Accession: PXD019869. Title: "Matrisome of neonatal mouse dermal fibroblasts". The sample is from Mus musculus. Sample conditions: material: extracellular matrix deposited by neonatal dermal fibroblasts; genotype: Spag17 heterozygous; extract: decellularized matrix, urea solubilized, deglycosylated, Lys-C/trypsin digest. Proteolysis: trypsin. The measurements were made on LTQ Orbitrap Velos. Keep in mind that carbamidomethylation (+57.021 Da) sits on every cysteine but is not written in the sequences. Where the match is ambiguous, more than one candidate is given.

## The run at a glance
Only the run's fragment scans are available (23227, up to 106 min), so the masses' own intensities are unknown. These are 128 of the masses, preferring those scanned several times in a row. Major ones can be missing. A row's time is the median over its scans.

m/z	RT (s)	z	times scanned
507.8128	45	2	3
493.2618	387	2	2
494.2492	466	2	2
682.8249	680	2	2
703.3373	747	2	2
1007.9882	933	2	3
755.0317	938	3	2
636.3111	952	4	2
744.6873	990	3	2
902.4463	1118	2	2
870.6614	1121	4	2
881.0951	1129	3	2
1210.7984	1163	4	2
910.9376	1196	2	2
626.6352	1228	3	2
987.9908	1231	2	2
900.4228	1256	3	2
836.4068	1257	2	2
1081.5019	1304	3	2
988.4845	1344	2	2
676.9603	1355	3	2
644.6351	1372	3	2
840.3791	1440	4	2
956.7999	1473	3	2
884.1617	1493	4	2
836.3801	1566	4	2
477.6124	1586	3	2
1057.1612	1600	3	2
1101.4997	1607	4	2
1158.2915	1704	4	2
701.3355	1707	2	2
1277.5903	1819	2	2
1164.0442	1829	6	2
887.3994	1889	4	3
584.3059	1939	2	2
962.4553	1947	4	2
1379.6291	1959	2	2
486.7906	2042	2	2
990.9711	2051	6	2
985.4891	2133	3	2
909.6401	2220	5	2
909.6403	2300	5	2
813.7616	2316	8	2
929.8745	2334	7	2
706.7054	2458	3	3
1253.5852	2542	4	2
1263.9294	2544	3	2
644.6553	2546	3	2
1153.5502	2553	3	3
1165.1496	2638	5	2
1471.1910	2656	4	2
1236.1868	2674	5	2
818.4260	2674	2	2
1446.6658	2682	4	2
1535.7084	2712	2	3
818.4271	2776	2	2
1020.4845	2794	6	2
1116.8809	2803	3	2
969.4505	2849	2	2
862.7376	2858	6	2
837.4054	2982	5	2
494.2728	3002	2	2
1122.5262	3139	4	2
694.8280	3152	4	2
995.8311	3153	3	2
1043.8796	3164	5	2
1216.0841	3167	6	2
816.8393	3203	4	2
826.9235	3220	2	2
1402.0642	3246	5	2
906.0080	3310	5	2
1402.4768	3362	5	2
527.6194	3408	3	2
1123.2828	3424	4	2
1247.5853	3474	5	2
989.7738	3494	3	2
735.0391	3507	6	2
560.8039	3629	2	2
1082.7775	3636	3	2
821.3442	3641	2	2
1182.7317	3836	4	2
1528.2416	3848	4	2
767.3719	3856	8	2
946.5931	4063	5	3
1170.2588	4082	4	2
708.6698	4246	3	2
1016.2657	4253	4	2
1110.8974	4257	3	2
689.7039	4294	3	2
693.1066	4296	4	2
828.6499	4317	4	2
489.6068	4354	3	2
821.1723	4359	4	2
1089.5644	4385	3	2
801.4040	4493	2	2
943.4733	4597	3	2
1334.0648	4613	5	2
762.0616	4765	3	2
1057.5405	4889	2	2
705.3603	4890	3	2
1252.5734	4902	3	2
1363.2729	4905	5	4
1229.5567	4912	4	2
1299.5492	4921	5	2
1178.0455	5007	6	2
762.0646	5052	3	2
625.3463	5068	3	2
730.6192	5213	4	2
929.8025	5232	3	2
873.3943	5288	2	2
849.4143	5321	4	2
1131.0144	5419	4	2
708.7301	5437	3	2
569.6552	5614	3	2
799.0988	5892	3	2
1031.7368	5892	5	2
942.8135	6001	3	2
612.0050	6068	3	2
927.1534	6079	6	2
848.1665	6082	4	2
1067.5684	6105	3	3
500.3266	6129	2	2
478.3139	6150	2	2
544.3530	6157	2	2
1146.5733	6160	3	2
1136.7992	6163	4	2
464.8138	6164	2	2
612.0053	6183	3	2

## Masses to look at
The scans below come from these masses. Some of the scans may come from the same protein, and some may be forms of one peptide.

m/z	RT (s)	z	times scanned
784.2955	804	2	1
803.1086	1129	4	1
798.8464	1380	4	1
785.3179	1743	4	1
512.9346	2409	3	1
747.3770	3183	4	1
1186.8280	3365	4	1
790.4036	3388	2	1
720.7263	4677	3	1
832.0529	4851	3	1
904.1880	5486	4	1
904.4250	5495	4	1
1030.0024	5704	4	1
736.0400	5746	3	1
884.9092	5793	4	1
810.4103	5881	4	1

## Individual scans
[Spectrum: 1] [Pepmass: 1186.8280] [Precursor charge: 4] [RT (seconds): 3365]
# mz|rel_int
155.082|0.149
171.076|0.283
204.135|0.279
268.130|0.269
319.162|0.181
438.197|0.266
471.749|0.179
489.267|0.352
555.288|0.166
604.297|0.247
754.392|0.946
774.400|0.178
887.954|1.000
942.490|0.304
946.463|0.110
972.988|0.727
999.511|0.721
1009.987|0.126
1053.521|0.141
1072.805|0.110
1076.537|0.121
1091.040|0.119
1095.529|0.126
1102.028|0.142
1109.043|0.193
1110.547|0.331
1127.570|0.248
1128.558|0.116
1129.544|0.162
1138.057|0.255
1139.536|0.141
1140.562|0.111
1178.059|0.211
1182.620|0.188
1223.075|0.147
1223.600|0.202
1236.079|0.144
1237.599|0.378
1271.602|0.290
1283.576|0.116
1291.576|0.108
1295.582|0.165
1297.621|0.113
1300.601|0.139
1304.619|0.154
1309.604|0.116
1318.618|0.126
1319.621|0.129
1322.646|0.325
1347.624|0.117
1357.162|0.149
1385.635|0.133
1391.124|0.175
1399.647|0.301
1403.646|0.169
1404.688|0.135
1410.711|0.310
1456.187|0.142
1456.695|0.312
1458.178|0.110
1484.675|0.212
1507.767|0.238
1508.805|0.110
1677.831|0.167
Top candidate: none found

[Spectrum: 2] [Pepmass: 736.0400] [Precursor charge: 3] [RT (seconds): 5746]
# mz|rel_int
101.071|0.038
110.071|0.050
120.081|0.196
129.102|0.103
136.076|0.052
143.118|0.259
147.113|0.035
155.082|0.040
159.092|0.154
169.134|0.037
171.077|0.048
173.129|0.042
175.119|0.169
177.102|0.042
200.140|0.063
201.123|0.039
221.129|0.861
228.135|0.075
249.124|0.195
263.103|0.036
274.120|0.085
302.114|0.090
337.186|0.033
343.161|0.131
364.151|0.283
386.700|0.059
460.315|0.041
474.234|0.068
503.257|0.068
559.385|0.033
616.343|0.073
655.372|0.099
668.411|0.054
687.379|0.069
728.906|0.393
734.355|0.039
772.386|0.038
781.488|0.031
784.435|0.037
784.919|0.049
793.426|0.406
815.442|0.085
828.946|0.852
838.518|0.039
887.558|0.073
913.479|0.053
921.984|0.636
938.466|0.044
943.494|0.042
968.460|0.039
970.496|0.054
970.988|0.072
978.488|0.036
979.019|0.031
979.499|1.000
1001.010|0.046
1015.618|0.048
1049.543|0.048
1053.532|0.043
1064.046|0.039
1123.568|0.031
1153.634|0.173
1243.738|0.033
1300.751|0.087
Top candidate: TFDWAEFRPIQQALAQER
Posterior probability: 99%
From: Myosin phosphatase Rho-interacting protein (Mprip, P97434)
Annotated peaks: 101.07 imm Q; 120.08 imm F; 159.09 imm W; 175.12 y1; 221.13 a2; 249.12 b2; 263.10 int(FD); 274.12 int(DW-CO); 302.11 int(DW); 364.15 b3; 503.26 y4; 616.34 y5; 655.37 y11++; 687.38 y6; 728.91 y12++; 784.92 y13-NH3++; 793.43 y13++; 815.44 y7; 828.95 y14++; 913.48 y15-NH3++; 921.98 y15++; 943.49 y8; 970.50 y16-H2O++; 970.99 y16-NH3++; 979.50 y16++; 1153.63 y10

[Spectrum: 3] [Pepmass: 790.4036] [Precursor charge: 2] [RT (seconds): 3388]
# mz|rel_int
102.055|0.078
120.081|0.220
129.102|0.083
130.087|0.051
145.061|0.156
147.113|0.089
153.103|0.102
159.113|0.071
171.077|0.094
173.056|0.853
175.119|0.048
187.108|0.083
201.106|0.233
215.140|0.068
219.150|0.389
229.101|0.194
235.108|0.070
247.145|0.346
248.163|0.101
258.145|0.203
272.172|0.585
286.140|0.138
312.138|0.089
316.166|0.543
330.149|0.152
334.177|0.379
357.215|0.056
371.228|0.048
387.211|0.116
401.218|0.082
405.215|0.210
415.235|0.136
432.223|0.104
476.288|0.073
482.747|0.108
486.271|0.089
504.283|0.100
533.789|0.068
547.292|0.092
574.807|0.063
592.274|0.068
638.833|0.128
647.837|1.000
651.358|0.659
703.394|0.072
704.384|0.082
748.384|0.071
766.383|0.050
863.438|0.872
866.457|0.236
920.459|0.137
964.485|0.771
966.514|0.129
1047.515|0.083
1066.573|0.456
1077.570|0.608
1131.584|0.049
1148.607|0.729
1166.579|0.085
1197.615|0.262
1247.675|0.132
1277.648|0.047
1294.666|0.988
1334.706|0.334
Top candidate: (+43.01)-EIPMTVYRPAMTK
Posterior probability: 90%
From: Isoform 2 of Periostin (Postn, Q62009-2) (or a close relative)
Annotated peaks: 102.06 imm E; 129.10 y1-H2O; 130.09 y1-NH3; 145.06 a1; 147.11 y1; 173.06 b1; 248.16 y2; 258.15 a2; 286.14 b2; 312.14 int(PMT-H2O); 330.15 int(PMT); 533.79 y9++; 547.29 y5; 638.83 y11-H2O++; 647.84 y11++; 703.39 y6; 704.38 y12++; 748.38 int(PMTVYR); 866.46 y7; 1066.57 y9; 1197.62 y10; 1277.65 y11-NH3; 1294.67 y11

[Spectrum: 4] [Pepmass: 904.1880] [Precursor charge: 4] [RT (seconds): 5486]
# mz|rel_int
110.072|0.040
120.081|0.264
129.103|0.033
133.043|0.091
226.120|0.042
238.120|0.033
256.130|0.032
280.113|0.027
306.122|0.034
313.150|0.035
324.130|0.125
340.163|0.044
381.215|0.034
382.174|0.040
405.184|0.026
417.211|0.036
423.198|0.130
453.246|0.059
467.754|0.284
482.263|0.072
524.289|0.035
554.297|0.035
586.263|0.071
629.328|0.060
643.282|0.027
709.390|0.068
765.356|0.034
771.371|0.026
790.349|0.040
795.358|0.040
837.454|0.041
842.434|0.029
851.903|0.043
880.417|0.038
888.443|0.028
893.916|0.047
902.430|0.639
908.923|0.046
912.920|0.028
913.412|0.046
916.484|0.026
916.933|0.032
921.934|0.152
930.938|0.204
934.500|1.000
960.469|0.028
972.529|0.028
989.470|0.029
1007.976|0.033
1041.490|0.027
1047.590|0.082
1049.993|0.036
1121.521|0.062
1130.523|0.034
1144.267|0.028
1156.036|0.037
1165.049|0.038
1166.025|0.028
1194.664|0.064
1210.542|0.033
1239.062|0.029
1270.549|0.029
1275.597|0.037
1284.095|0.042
Top candidate: EGHVYGFGLSNYHQLGTPGTGSCFIPQNLTSFK
Posterior probability: 99%
From: Regulator of chromosome condensation (Rcc1, Q8VE37)
Annotated peaks: 110.07 imm H; 120.08 imm F; 129.10 y1-H2O; 133.04 imm C(cam); 226.12 int(PQ); 238.12 int(GTP-H2O); 256.13 int(GTP); 306.12 b3-H2O; 313.15 int(GTPG); 324.13 b3; 340.16 int(PQN); 381.22 y3; 405.18 b4-H2O; 423.20 b4; 453.25 int(IPQN); 467.75 y8++; 482.26 y4; 524.29 y9++; 554.30 int(PQNLT); 586.26 b5; 643.28 b6; 709.39 y6; 790.35 b7; 795.36 b14++; 837.45 y7; 851.90 b15++; 880.42 b16++; 916.48 y8-H2O; 921.93 b17-H2O++; 930.94 b17++; 934.50 y8; 960.47 b9; 1007.98 b19++; 1047.59 y9; 1049.99 b20-NH3++; 1121.52 b22-H2O++; 1130.52 b22++; 1194.66 y10; 1210.54 b23++; 1275.60 y23-NH3++; 1284.10 b24++

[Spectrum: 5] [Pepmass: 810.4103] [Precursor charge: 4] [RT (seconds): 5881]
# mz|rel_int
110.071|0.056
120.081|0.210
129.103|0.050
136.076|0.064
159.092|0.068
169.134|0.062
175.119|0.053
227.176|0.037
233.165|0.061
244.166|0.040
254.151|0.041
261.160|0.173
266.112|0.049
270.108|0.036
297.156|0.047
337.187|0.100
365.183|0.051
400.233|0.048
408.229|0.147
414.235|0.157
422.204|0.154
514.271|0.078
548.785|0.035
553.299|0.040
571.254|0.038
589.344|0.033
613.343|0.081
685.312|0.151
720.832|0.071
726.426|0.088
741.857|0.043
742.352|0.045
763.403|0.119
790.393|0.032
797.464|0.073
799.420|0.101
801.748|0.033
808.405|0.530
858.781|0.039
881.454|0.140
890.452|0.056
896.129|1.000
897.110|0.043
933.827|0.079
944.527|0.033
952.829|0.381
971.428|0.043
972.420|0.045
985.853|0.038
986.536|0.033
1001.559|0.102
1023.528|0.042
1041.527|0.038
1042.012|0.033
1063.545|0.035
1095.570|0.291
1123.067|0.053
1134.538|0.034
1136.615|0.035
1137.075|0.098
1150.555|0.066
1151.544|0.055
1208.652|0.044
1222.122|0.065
Top candidate: EDLTQAKPIYGGWLLLAPDGTDFDNPVHR
Posterior probability: 35%
From: Myosin phosphatase Rho-interacting protein (Mprip, P97434), if the peptide is right
Annotated peaks: 110.07 imm H; 120.08 imm F; 136.08 imm Y; 159.09 imm W; 175.12 y1; 685.31 y12++; 720.83 y13++; 881.45 y16-H2O++; 890.45 y16++

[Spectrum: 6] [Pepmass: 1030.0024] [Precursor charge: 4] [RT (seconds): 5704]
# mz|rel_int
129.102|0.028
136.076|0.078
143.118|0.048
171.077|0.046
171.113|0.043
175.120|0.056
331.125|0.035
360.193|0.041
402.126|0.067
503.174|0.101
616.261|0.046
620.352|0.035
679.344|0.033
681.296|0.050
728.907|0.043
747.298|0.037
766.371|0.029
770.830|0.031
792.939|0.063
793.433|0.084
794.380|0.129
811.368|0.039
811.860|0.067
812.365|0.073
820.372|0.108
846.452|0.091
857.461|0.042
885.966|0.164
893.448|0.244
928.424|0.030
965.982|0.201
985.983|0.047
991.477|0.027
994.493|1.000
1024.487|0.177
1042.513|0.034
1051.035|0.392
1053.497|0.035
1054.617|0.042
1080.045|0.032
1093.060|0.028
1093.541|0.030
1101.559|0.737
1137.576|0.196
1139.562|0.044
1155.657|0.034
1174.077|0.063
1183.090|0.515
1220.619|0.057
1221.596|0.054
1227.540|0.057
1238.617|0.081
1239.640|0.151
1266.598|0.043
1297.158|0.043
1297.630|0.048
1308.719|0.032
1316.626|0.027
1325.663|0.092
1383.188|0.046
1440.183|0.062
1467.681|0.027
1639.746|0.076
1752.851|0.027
Top candidate: VASGNDHLVMLTNDGDLYTLGCGEQGQLGRVPELFANR
Posterior probability: 99%
From: Regulator of chromosome condensation (Rcc1, Q8VE37)
Annotated peaks: 136.08 imm Y; 143.12 a2; 171.11 b2; 175.12 y1; 331.13 int(TND); 402.13 int(NDGD); 620.35 y5; 681.30 b7; 728.91 y13++; 792.94 y14++; 794.38 b8; 811.37 b16-H2O++; 811.86 b16-NH3++; 812.37 b16-NH3++ 13C; 820.37 b16++; 846.45 y7; 857.46 y15++; 885.97 y16++; 893.45 b9; 965.98 y17++; 985.98 y18-NH3++; 994.49 y18++; 1024.49 b10; 1042.51 y19-NH3++; 1051.04 y19++; 1093.06 y20-NH3++; 1101.56 y20++; 1137.58 b11; 1174.08 y21-H2O++; 1183.09 y21++; 1220.62 b12-H2O; 1221.60 b12-NH3; 1238.62 b12; 1239.64 y22++; 1297.16 y23++; 1325.66 y24++; 1383.19 y25++; 1440.18 y26++; 1467.68 b14; 1639.75 b16; 1752.85 b17

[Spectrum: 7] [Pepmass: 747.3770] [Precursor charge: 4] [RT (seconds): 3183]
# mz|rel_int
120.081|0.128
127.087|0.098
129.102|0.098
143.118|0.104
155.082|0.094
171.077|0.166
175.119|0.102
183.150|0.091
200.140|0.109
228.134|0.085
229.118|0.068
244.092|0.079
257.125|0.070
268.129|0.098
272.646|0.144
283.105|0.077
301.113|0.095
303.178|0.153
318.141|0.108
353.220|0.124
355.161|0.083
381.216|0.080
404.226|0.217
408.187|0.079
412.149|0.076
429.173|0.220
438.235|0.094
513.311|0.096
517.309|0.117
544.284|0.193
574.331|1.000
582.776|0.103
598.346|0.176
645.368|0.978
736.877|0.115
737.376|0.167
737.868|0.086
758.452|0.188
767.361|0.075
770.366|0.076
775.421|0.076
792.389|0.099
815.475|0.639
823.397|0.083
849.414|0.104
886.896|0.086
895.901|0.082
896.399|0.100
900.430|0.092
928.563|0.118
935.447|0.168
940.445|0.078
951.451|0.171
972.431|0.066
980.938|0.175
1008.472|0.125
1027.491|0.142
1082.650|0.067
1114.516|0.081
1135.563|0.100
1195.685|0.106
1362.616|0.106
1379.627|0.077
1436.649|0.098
Top candidate: KAFLNAIMRWGMPPQDAFNSHWLVR with an M+1 precursor
Posterior probability: 20%
Competing matches: KAFLNAIMRWGMPPQDAFN(+0.98)SHWLVR, probability 10%
From: Chromodomain-helicase-DNA-binding protein 5 (Chd5, A2A8L1), if the peptide is right
Annotated peaks for the leading candidate: 120.08 imm F; 175.12 y1; 200.14 b2; 574.33 b5; 645.37 b6; 758.45 b7; 849.41 y14++; 1114.52 y18++

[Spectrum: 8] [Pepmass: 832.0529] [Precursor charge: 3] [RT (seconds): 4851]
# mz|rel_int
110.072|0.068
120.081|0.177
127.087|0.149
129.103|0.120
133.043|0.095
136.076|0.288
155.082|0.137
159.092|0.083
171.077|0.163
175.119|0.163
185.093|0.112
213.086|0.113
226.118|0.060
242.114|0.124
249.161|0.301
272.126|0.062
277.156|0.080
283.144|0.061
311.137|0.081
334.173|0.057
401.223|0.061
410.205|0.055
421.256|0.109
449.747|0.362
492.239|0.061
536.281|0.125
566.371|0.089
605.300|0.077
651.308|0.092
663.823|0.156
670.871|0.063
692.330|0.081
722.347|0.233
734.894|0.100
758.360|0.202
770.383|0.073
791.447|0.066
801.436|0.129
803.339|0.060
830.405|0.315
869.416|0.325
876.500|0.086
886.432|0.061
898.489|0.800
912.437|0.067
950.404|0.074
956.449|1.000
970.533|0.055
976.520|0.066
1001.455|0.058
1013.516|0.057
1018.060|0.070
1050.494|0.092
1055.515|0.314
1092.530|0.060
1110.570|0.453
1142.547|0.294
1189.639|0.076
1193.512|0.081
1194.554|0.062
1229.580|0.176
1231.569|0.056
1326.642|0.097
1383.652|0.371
Top candidate: MGFGPDPTFSSCVPDPPVISEEK with an M+1 precursor
Posterior probability: 90%
From: Latent-transforming growth factor beta-binding protein 1 (Ltbp1, Q8CG19)
Annotated peaks: 120.08 imm F; 129.10 y1-H2O; 133.04 imm C(cam); 401.22 y7++; 449.75 y8++; 801.44 y7; 803.34 b8; 898.49 y8; 950.40 b9; 1013.52 y9; 1110.57 y10

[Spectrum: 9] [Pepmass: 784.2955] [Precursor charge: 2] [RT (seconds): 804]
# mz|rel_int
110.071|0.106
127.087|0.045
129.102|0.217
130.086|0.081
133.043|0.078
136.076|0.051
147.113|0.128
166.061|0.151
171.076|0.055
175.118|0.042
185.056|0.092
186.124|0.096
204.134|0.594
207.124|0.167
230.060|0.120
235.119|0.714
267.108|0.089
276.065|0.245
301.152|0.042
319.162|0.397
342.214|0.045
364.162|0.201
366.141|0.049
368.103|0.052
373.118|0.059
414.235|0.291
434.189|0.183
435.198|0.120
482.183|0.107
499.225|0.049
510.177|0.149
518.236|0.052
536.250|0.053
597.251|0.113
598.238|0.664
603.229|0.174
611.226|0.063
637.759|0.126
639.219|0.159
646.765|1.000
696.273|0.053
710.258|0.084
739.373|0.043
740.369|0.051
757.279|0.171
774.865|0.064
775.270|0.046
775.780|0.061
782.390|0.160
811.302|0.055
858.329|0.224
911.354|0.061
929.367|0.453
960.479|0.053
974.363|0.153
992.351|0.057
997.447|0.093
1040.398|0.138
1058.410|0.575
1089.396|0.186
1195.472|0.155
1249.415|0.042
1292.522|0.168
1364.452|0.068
Top candidate: CDPHEATCYDDGK
Posterior probability: 99%
From: Fibronectin (Fn1, P11276)
Annotated peaks: 110.07 imm H; 129.10 y1-H2O; 130.09 y1-NH3; 133.04 a1; 136.08 imm Y; 147.11 y1; 186.12 y2-H2O; 204.13 y2; 207.12 int(PH-CO); 235.12 int(PH); 267.11 int(HE); 276.07 b2; 301.15 y3-H2O; 319.16 y3; 364.16 int(PHE); 373.12 b3; 434.19 y4; 435.20 int(PHEA); 482.18 a4; 510.18 b4; 536.25 int(PHEAT); 597.25 y5; 598.24 y10++; 611.23 a5; 637.76 y11-H2O++; 639.22 b5; 646.77 y11++; 696.27 int(PHEATC); 710.26 b6; 757.28 y6; 775.78 p-NH3++; 811.30 b7; 858.33 y7; 911.35 y8-H2O; 929.37 y8; 1040.40 y9-H2O; 1058.41 y9; 1195.47 y10; 1249.42 b10; 1292.52 y11; 1364.45 b11

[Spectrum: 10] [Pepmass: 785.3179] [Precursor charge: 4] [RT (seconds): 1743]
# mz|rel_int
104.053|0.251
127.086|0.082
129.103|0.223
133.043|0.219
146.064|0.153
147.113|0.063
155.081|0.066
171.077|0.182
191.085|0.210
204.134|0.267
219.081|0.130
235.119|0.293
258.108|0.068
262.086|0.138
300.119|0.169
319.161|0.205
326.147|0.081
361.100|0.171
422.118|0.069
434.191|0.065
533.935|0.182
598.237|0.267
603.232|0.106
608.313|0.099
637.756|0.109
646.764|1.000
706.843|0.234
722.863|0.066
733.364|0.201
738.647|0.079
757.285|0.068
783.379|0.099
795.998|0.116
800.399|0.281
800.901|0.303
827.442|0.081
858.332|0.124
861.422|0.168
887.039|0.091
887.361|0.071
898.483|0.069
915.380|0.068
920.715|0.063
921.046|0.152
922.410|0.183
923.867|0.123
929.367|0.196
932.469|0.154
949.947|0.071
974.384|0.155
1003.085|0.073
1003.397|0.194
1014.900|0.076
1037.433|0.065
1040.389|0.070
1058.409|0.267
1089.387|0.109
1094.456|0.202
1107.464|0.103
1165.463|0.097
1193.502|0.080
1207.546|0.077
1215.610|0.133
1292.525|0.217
Compared with scan 9, the neutral mass is about 1570.67 Da heavier. The peaks in common include scan 9's y4, y6, y7, y8, y9, y10++, y11 and y11++.
Top candidate: MSCTCLGN(+0.98)GKGEFKCDPHEATCYDDGK
Posterior probability: 90%
Competing matches: MSCTCLGNGKGEFKCDPHEATCYDDGK with an M+1 precursor, probability 5%
From: Fibronectin (Fn1, P11276)
Annotated peaks for the leading candidate: 104.05 imm M; 129.10 y1-H2O; 133.04 imm C(cam); 147.11 y1; 191.09 a2; 204.13 y2; 219.08 b2; 235.12 int(PH); 262.09 int(CT); 319.16 y3; 361.10 b3-H2O; 422.12 int(CTC); 434.19 y4; 598.24 y10++; 637.76 y11-H2O++; 646.76 y11++; 738.65 y19+++; 757.29 y6; 796.00 y21+++; 858.33 y7; 887.04 y23+++; 920.72 y24+++; 921.05 y24+++ 13C; 923.87 b16++; 929.37 y8; 1014.90 y17++; 1040.39 y9-H2O; 1058.41 y9; 1107.46 y19++; 1193.50 y21++; 1292.53 y11

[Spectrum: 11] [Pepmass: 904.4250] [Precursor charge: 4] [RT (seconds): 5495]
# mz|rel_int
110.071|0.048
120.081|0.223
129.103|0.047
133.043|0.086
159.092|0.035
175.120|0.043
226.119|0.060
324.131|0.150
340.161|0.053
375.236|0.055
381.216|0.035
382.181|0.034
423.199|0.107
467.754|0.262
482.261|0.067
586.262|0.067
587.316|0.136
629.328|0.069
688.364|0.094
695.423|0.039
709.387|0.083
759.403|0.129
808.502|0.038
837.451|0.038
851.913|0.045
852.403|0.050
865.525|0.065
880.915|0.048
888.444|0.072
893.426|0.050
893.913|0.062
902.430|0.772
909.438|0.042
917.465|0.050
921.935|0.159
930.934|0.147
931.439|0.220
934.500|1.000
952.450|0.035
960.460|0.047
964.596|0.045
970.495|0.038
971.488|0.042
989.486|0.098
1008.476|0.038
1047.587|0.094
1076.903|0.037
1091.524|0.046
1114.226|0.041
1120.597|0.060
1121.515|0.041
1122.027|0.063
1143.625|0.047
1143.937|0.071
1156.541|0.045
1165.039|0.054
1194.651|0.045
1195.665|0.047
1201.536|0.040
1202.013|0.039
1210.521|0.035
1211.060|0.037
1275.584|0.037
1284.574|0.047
Against scan 4, the neutral mass is about 0.95 Da heavier. Shared peaks include scan 4's y3, y4, y6, y7, y8, y8++, y9 and y10. Shifted by that mass, divided by the ion's charge: that scan's b24++ to 1284.57.
Top candidate: EGHVYGFGLSN(+0.98)YHQLGTPGTGSCFIPQNLTSFK
Posterior probability: 55%
Competing matches: EGHVYGFGLSNYHQ(+0.98)LGTPGTGSCFIPQNLTSFK, probability 25%
From: Regulator of chromosome condensation (Rcc1, Q8VE37)
Annotated peaks for the leading candidate: 110.07 imm H; 120.08 imm F; 129.10 y1-H2O; 133.04 imm C(cam); 226.12 int(PQ); 324.13 b3; 340.16 int(PQN); 381.22 y3; 423.20 b4; 467.75 y8++; 482.26 y4; 586.26 b5; 709.39 y6; 837.45 y7; 852.40 b15++; 880.92 b16++; 917.47 y8-NH3; 931.44 b17++; 934.50 y8; 960.46 b9; 1008.48 b19++; 1047.59 y9; 1122.03 b22-H2O++; 1194.65 y10; 1195.67 y10 13C; 1202.01 b23-H2O++; 1275.58 b24-H2O++; 1284.57 b24++

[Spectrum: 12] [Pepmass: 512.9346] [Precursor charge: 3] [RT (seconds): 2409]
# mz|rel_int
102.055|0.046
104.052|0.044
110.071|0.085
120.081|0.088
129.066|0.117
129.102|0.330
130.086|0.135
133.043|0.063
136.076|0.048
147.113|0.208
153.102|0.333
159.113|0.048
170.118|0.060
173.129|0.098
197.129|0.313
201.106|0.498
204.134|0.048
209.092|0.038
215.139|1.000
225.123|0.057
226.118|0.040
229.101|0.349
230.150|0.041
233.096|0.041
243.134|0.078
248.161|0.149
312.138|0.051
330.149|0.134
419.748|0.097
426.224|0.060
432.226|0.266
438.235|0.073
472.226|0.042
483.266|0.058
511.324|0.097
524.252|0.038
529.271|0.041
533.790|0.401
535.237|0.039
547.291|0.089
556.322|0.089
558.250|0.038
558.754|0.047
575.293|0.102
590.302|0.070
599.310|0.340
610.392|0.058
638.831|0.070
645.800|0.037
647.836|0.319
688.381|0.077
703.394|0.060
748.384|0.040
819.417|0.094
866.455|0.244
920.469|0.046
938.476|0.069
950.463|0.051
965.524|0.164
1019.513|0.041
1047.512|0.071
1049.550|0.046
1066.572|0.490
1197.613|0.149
Against scan 3, this peptide measures about 43.01 Da lighter. Shared peaks include scan 3's y2, y5, y6, y7, y9, y9++, y10 and y11++. Moved by the same mass: that scan's b2 to 243.13.
Top candidate: EIPMTVYRPAMTK
Posterior probability: 99%
From: Isoform 2 of Periostin (Postn, Q62009-2) (or a close relative)
Annotated peaks: 102.06 a1; 104.05 imm M; 129.10 y1-H2O; 130.09 y1-NH3; 136.08 imm Y; 147.11 y1; 201.11 int(PM-CO); 215.14 a2; 225.12 b2-H2O; 229.10 int(PM); 230.15 y2-H2O; 233.10 int(MT); 243.13 b2; 248.16 y2; 312.14 int(PMT-H2O); 330.15 int(PMT); 432.23 y4-H2O; 483.27 y8++; 533.79 y9++; 547.29 y5; 590.30 y10-H2O++; 599.31 y10++; 638.83 y11-H2O++; 647.84 y11++; 703.39 y6; 748.38 int(PMTVYR); 866.46 y7; 965.52 y8; 1049.55 y9-NH3; 1066.57 y9; 1197.61 y10

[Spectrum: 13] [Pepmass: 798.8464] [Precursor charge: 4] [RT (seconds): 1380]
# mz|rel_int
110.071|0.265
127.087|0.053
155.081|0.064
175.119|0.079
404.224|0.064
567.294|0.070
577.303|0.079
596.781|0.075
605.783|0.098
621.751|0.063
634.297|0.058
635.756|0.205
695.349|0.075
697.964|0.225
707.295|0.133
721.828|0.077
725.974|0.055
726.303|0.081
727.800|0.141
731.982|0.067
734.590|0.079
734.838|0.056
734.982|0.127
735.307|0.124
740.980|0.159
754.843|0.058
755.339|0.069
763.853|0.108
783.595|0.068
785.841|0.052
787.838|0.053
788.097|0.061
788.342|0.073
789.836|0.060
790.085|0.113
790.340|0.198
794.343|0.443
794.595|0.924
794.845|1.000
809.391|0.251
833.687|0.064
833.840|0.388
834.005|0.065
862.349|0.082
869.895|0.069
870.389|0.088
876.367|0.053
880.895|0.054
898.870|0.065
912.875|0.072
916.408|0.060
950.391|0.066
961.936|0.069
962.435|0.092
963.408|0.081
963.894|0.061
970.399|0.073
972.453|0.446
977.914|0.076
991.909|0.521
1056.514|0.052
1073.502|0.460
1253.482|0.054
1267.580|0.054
Top candidate: CDN(-17.03)CRRPGAAEPSPDGTTGHTYNQYTQR
Posterior probability: 70%
From: Fibronectin (Fn1, P11276), if the peptide is right
Annotated peaks: 110.07 imm H; 127.09 int(PG-CO); 155.08 int(PG); 175.12 y1; 404.22 y3; 567.29 y4; 596.78 y9-H2O++; 605.78 y9++; 634.30 y10++; 635.76 b11++; 695.35 y5; 707.30 b20+++; 727.80 b13++; 740.98 b21+++; 754.84 y13-H2O++; 755.34 y13-NH3++; 763.85 y13++; 794.34 p-H2O++++; 794.60 p-NH3++++; 794.85 p-NH3++++ 13C; 809.39 y6; 833.84 b15++; 862.35 b16++; 869.90 y15++; 912.88 b17++; 961.94 y17++; 962.44 y17++ 13C; 972.45 y7; 991.91 b19++; 1073.50 y8; 1253.48 b11-NH3; 1267.58 y10

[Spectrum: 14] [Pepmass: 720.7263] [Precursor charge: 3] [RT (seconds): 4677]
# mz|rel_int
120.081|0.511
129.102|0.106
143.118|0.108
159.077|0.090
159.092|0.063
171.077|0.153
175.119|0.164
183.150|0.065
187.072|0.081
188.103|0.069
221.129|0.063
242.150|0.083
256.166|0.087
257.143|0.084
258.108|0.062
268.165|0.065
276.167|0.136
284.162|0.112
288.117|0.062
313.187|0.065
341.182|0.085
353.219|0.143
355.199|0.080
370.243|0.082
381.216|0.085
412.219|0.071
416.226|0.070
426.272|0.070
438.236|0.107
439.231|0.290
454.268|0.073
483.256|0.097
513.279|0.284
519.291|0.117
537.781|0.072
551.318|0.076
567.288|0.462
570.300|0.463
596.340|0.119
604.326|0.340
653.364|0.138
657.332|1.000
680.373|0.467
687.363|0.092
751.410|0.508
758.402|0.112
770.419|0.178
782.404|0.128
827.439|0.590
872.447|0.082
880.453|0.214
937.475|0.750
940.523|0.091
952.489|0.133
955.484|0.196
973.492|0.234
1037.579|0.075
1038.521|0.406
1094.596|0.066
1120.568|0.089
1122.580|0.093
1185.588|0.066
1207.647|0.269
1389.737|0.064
Top candidate: LGPVSPAPSQPNSQIRQNIR with an M+1 precursor
Posterior probability: 40%
Competing matches: LGPVSPAPSQPN(+0.98)SQIRQNIR, probability 5%
From: Death-inducer obliterator 1 (Dido1, Q8C9B9), if the peptide is right
Annotated peaks for the leading candidate: 143.12 a2; 175.12 y1; 257.14 y4-NH3++; 268.17 b3; 426.27 a5; 454.27 b5; 513.28 y4-NH3; 551.32 b6; 604.33 y10-H2O++; 1207.65 y10-H2O

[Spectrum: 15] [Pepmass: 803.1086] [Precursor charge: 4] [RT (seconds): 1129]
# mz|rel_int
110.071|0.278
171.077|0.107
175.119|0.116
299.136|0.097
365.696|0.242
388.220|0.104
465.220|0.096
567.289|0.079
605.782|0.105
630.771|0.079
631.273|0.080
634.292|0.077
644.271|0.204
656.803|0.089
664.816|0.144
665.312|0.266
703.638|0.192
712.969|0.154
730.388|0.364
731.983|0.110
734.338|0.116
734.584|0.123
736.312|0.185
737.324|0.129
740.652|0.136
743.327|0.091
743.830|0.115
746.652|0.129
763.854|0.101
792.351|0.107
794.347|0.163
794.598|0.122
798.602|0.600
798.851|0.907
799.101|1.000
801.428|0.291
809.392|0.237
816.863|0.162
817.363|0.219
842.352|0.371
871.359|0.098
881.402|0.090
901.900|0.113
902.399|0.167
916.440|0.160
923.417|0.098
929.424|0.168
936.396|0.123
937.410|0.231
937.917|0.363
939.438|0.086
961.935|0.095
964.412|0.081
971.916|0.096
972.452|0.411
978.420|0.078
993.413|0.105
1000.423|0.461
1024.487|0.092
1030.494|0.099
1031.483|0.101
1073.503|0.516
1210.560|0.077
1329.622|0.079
Top candidate: CDNCRRPGAAEPSPDGTTGHTYNQYTQR
Posterior probability: 90%
From: Fibronectin (Fn1, P11276)
Annotated peaks: 110.07 imm H; 175.12 y1; 567.29 y4; 605.78 y9++; 634.29 y10++; 644.27 b11++; 712.97 b20+++; 734.34 y26++++; 734.58 y26++++ 13C; 736.31 b13++; 746.65 b21+++; 763.85 y13++; 798.60 p-H2O++++; 798.85 p-NH3++++; 799.10 p-NH3++++ 13C; 809.39 y6; 842.35 b15++; 961.94 y17++; 971.92 b18++; 972.45 y7; 1000.42 b19++; 1073.50 y8; 1210.56 y9

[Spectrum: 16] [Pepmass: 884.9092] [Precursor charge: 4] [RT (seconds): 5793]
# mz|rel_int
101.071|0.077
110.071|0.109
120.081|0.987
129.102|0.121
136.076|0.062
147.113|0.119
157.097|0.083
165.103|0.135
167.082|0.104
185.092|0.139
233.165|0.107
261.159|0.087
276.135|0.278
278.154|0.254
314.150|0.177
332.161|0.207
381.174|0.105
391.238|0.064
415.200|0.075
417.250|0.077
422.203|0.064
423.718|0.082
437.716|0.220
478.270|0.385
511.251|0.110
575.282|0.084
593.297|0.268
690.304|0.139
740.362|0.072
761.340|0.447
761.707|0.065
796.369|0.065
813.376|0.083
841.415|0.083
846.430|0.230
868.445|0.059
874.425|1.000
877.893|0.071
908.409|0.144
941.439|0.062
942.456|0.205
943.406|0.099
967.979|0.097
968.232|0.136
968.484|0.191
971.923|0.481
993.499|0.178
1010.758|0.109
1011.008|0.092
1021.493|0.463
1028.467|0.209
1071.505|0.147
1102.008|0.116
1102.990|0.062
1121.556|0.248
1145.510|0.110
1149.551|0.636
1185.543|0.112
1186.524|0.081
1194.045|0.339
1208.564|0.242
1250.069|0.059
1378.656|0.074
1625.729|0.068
Top candidate: FRCPEALFQPSFLGMESCGIHETTFN(+0.98)SIMK with an M+1 precursor
Posterior probability: 90%
From: Actin, cytoplasmic 2 (Actg1, P63260) (or a close relative)
Annotated peaks: 101.07 imm Q; 110.07 imm H; 120.08 imm F; 129.10 y1-H2O; 147.11 y1; 157.10 int(PS-CO); 167.08 int(PS-H2O); 185.09 int(PS); 233.17 int(LF-CO); 261.16 int(LF); 276.14 int(FQ); 278.15 y2; 314.15 int(PSF-H2O); 332.16 int(PSF); 381.17 b6++; 391.24 y3; 437.72 b7++; 478.27 y4; 511.25 b8++; 575.28 b9++; 593.30 y5; 690.30 b5; 740.36 y6; 761.34 b6; 796.37 y21+++; 813.38 y14++; 841.42 y7; 846.43 a7; 874.43 b7; 877.89 y15++; 942.46 y8; 943.41 y16++; 971.92 y17++; 993.50 a8; 1021.49 b8; 1028.47 y18++; 1071.51 y9; 1102.01 y19++; 1121.56 a9; 1145.51 y20++; 1149.55 b9; 1194.05 y21++; 1208.56 y10; 1378.66 y12; 1625.73 y14

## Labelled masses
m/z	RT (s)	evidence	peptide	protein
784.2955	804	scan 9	CDPHEATCYDDGK	Fn1
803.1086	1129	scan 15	CDNCRRPGAAEPSPDGTTGHTYNQYTQR	Fn1
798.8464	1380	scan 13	CDN(-17.03)CRRPGAAEPSPDGTTGHTYNQYTQR (uncertain)	Fn1, if the peptide is right
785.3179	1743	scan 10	MSCTCLGN(+0.98)GKGEFKCDPHEATCYDDGK	Fn1
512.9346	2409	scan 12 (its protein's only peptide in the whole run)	EIPMTVYRPAMTK	Postn (or a close relative) (rests on one peptide)
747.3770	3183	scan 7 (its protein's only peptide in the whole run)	KAFLNAIMRWGMPPQDAFNSHWLVR with an M+1 precursor (only a guess)	Chd5, if the peptide is right (rests on one peptide)
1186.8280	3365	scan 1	unknown	-
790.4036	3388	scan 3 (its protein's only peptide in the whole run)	(+43.01)-EIPMTVYRPAMTK	Postn (or a close relative) (rests on one peptide)
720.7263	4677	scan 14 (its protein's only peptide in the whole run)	LGPVSPAPSQPNSQIRQNIR with an M+1 precursor (only a guess)	Dido1, if the peptide is right (rests on one peptide)
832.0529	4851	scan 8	MGFGPDPTFSSCVPDPPVISEEK with an M+1 precursor	Ltbp1
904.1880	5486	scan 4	EGHVYGFGLSNYHQLGTPGTGSCFIPQNLTSFK	Rcc1
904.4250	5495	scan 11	EGHVYGFGLSN(+0.98)YHQLGTPGTGSCFIPQNLTSFK (site uncertain)	Rcc1
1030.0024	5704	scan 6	VASGNDHLVMLTNDGDLYTLGCGEQGQLGRVPELFANR	Rcc1
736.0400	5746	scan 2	TFDWAEFRPIQQALAQER	Mprip
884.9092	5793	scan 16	FRCPEALFQPSFLGMESCGIHETTFN(+0.98)SIMK with an M+1 precursor	Actg1 (or a close relative)
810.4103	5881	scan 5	EDLTQAKPIYGGWLLLAPDGTDFDNPVHR (only a guess)	Mprip, if the peptide is right

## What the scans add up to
- Scans 4, 6 and 11: 2 peptides of Regulator of chromosome condensation (Rcc1, Q8VE37). These scans cover residues 177-214 and 258-290 of its 421 residues.
- Scans 9, 10 and 15: 3 peptides of Fibronectin (Fn1, P11276). These scans cover residues 2364-2390 and 2420-2447 of its 2477 residues. Scan 13 may belong here too.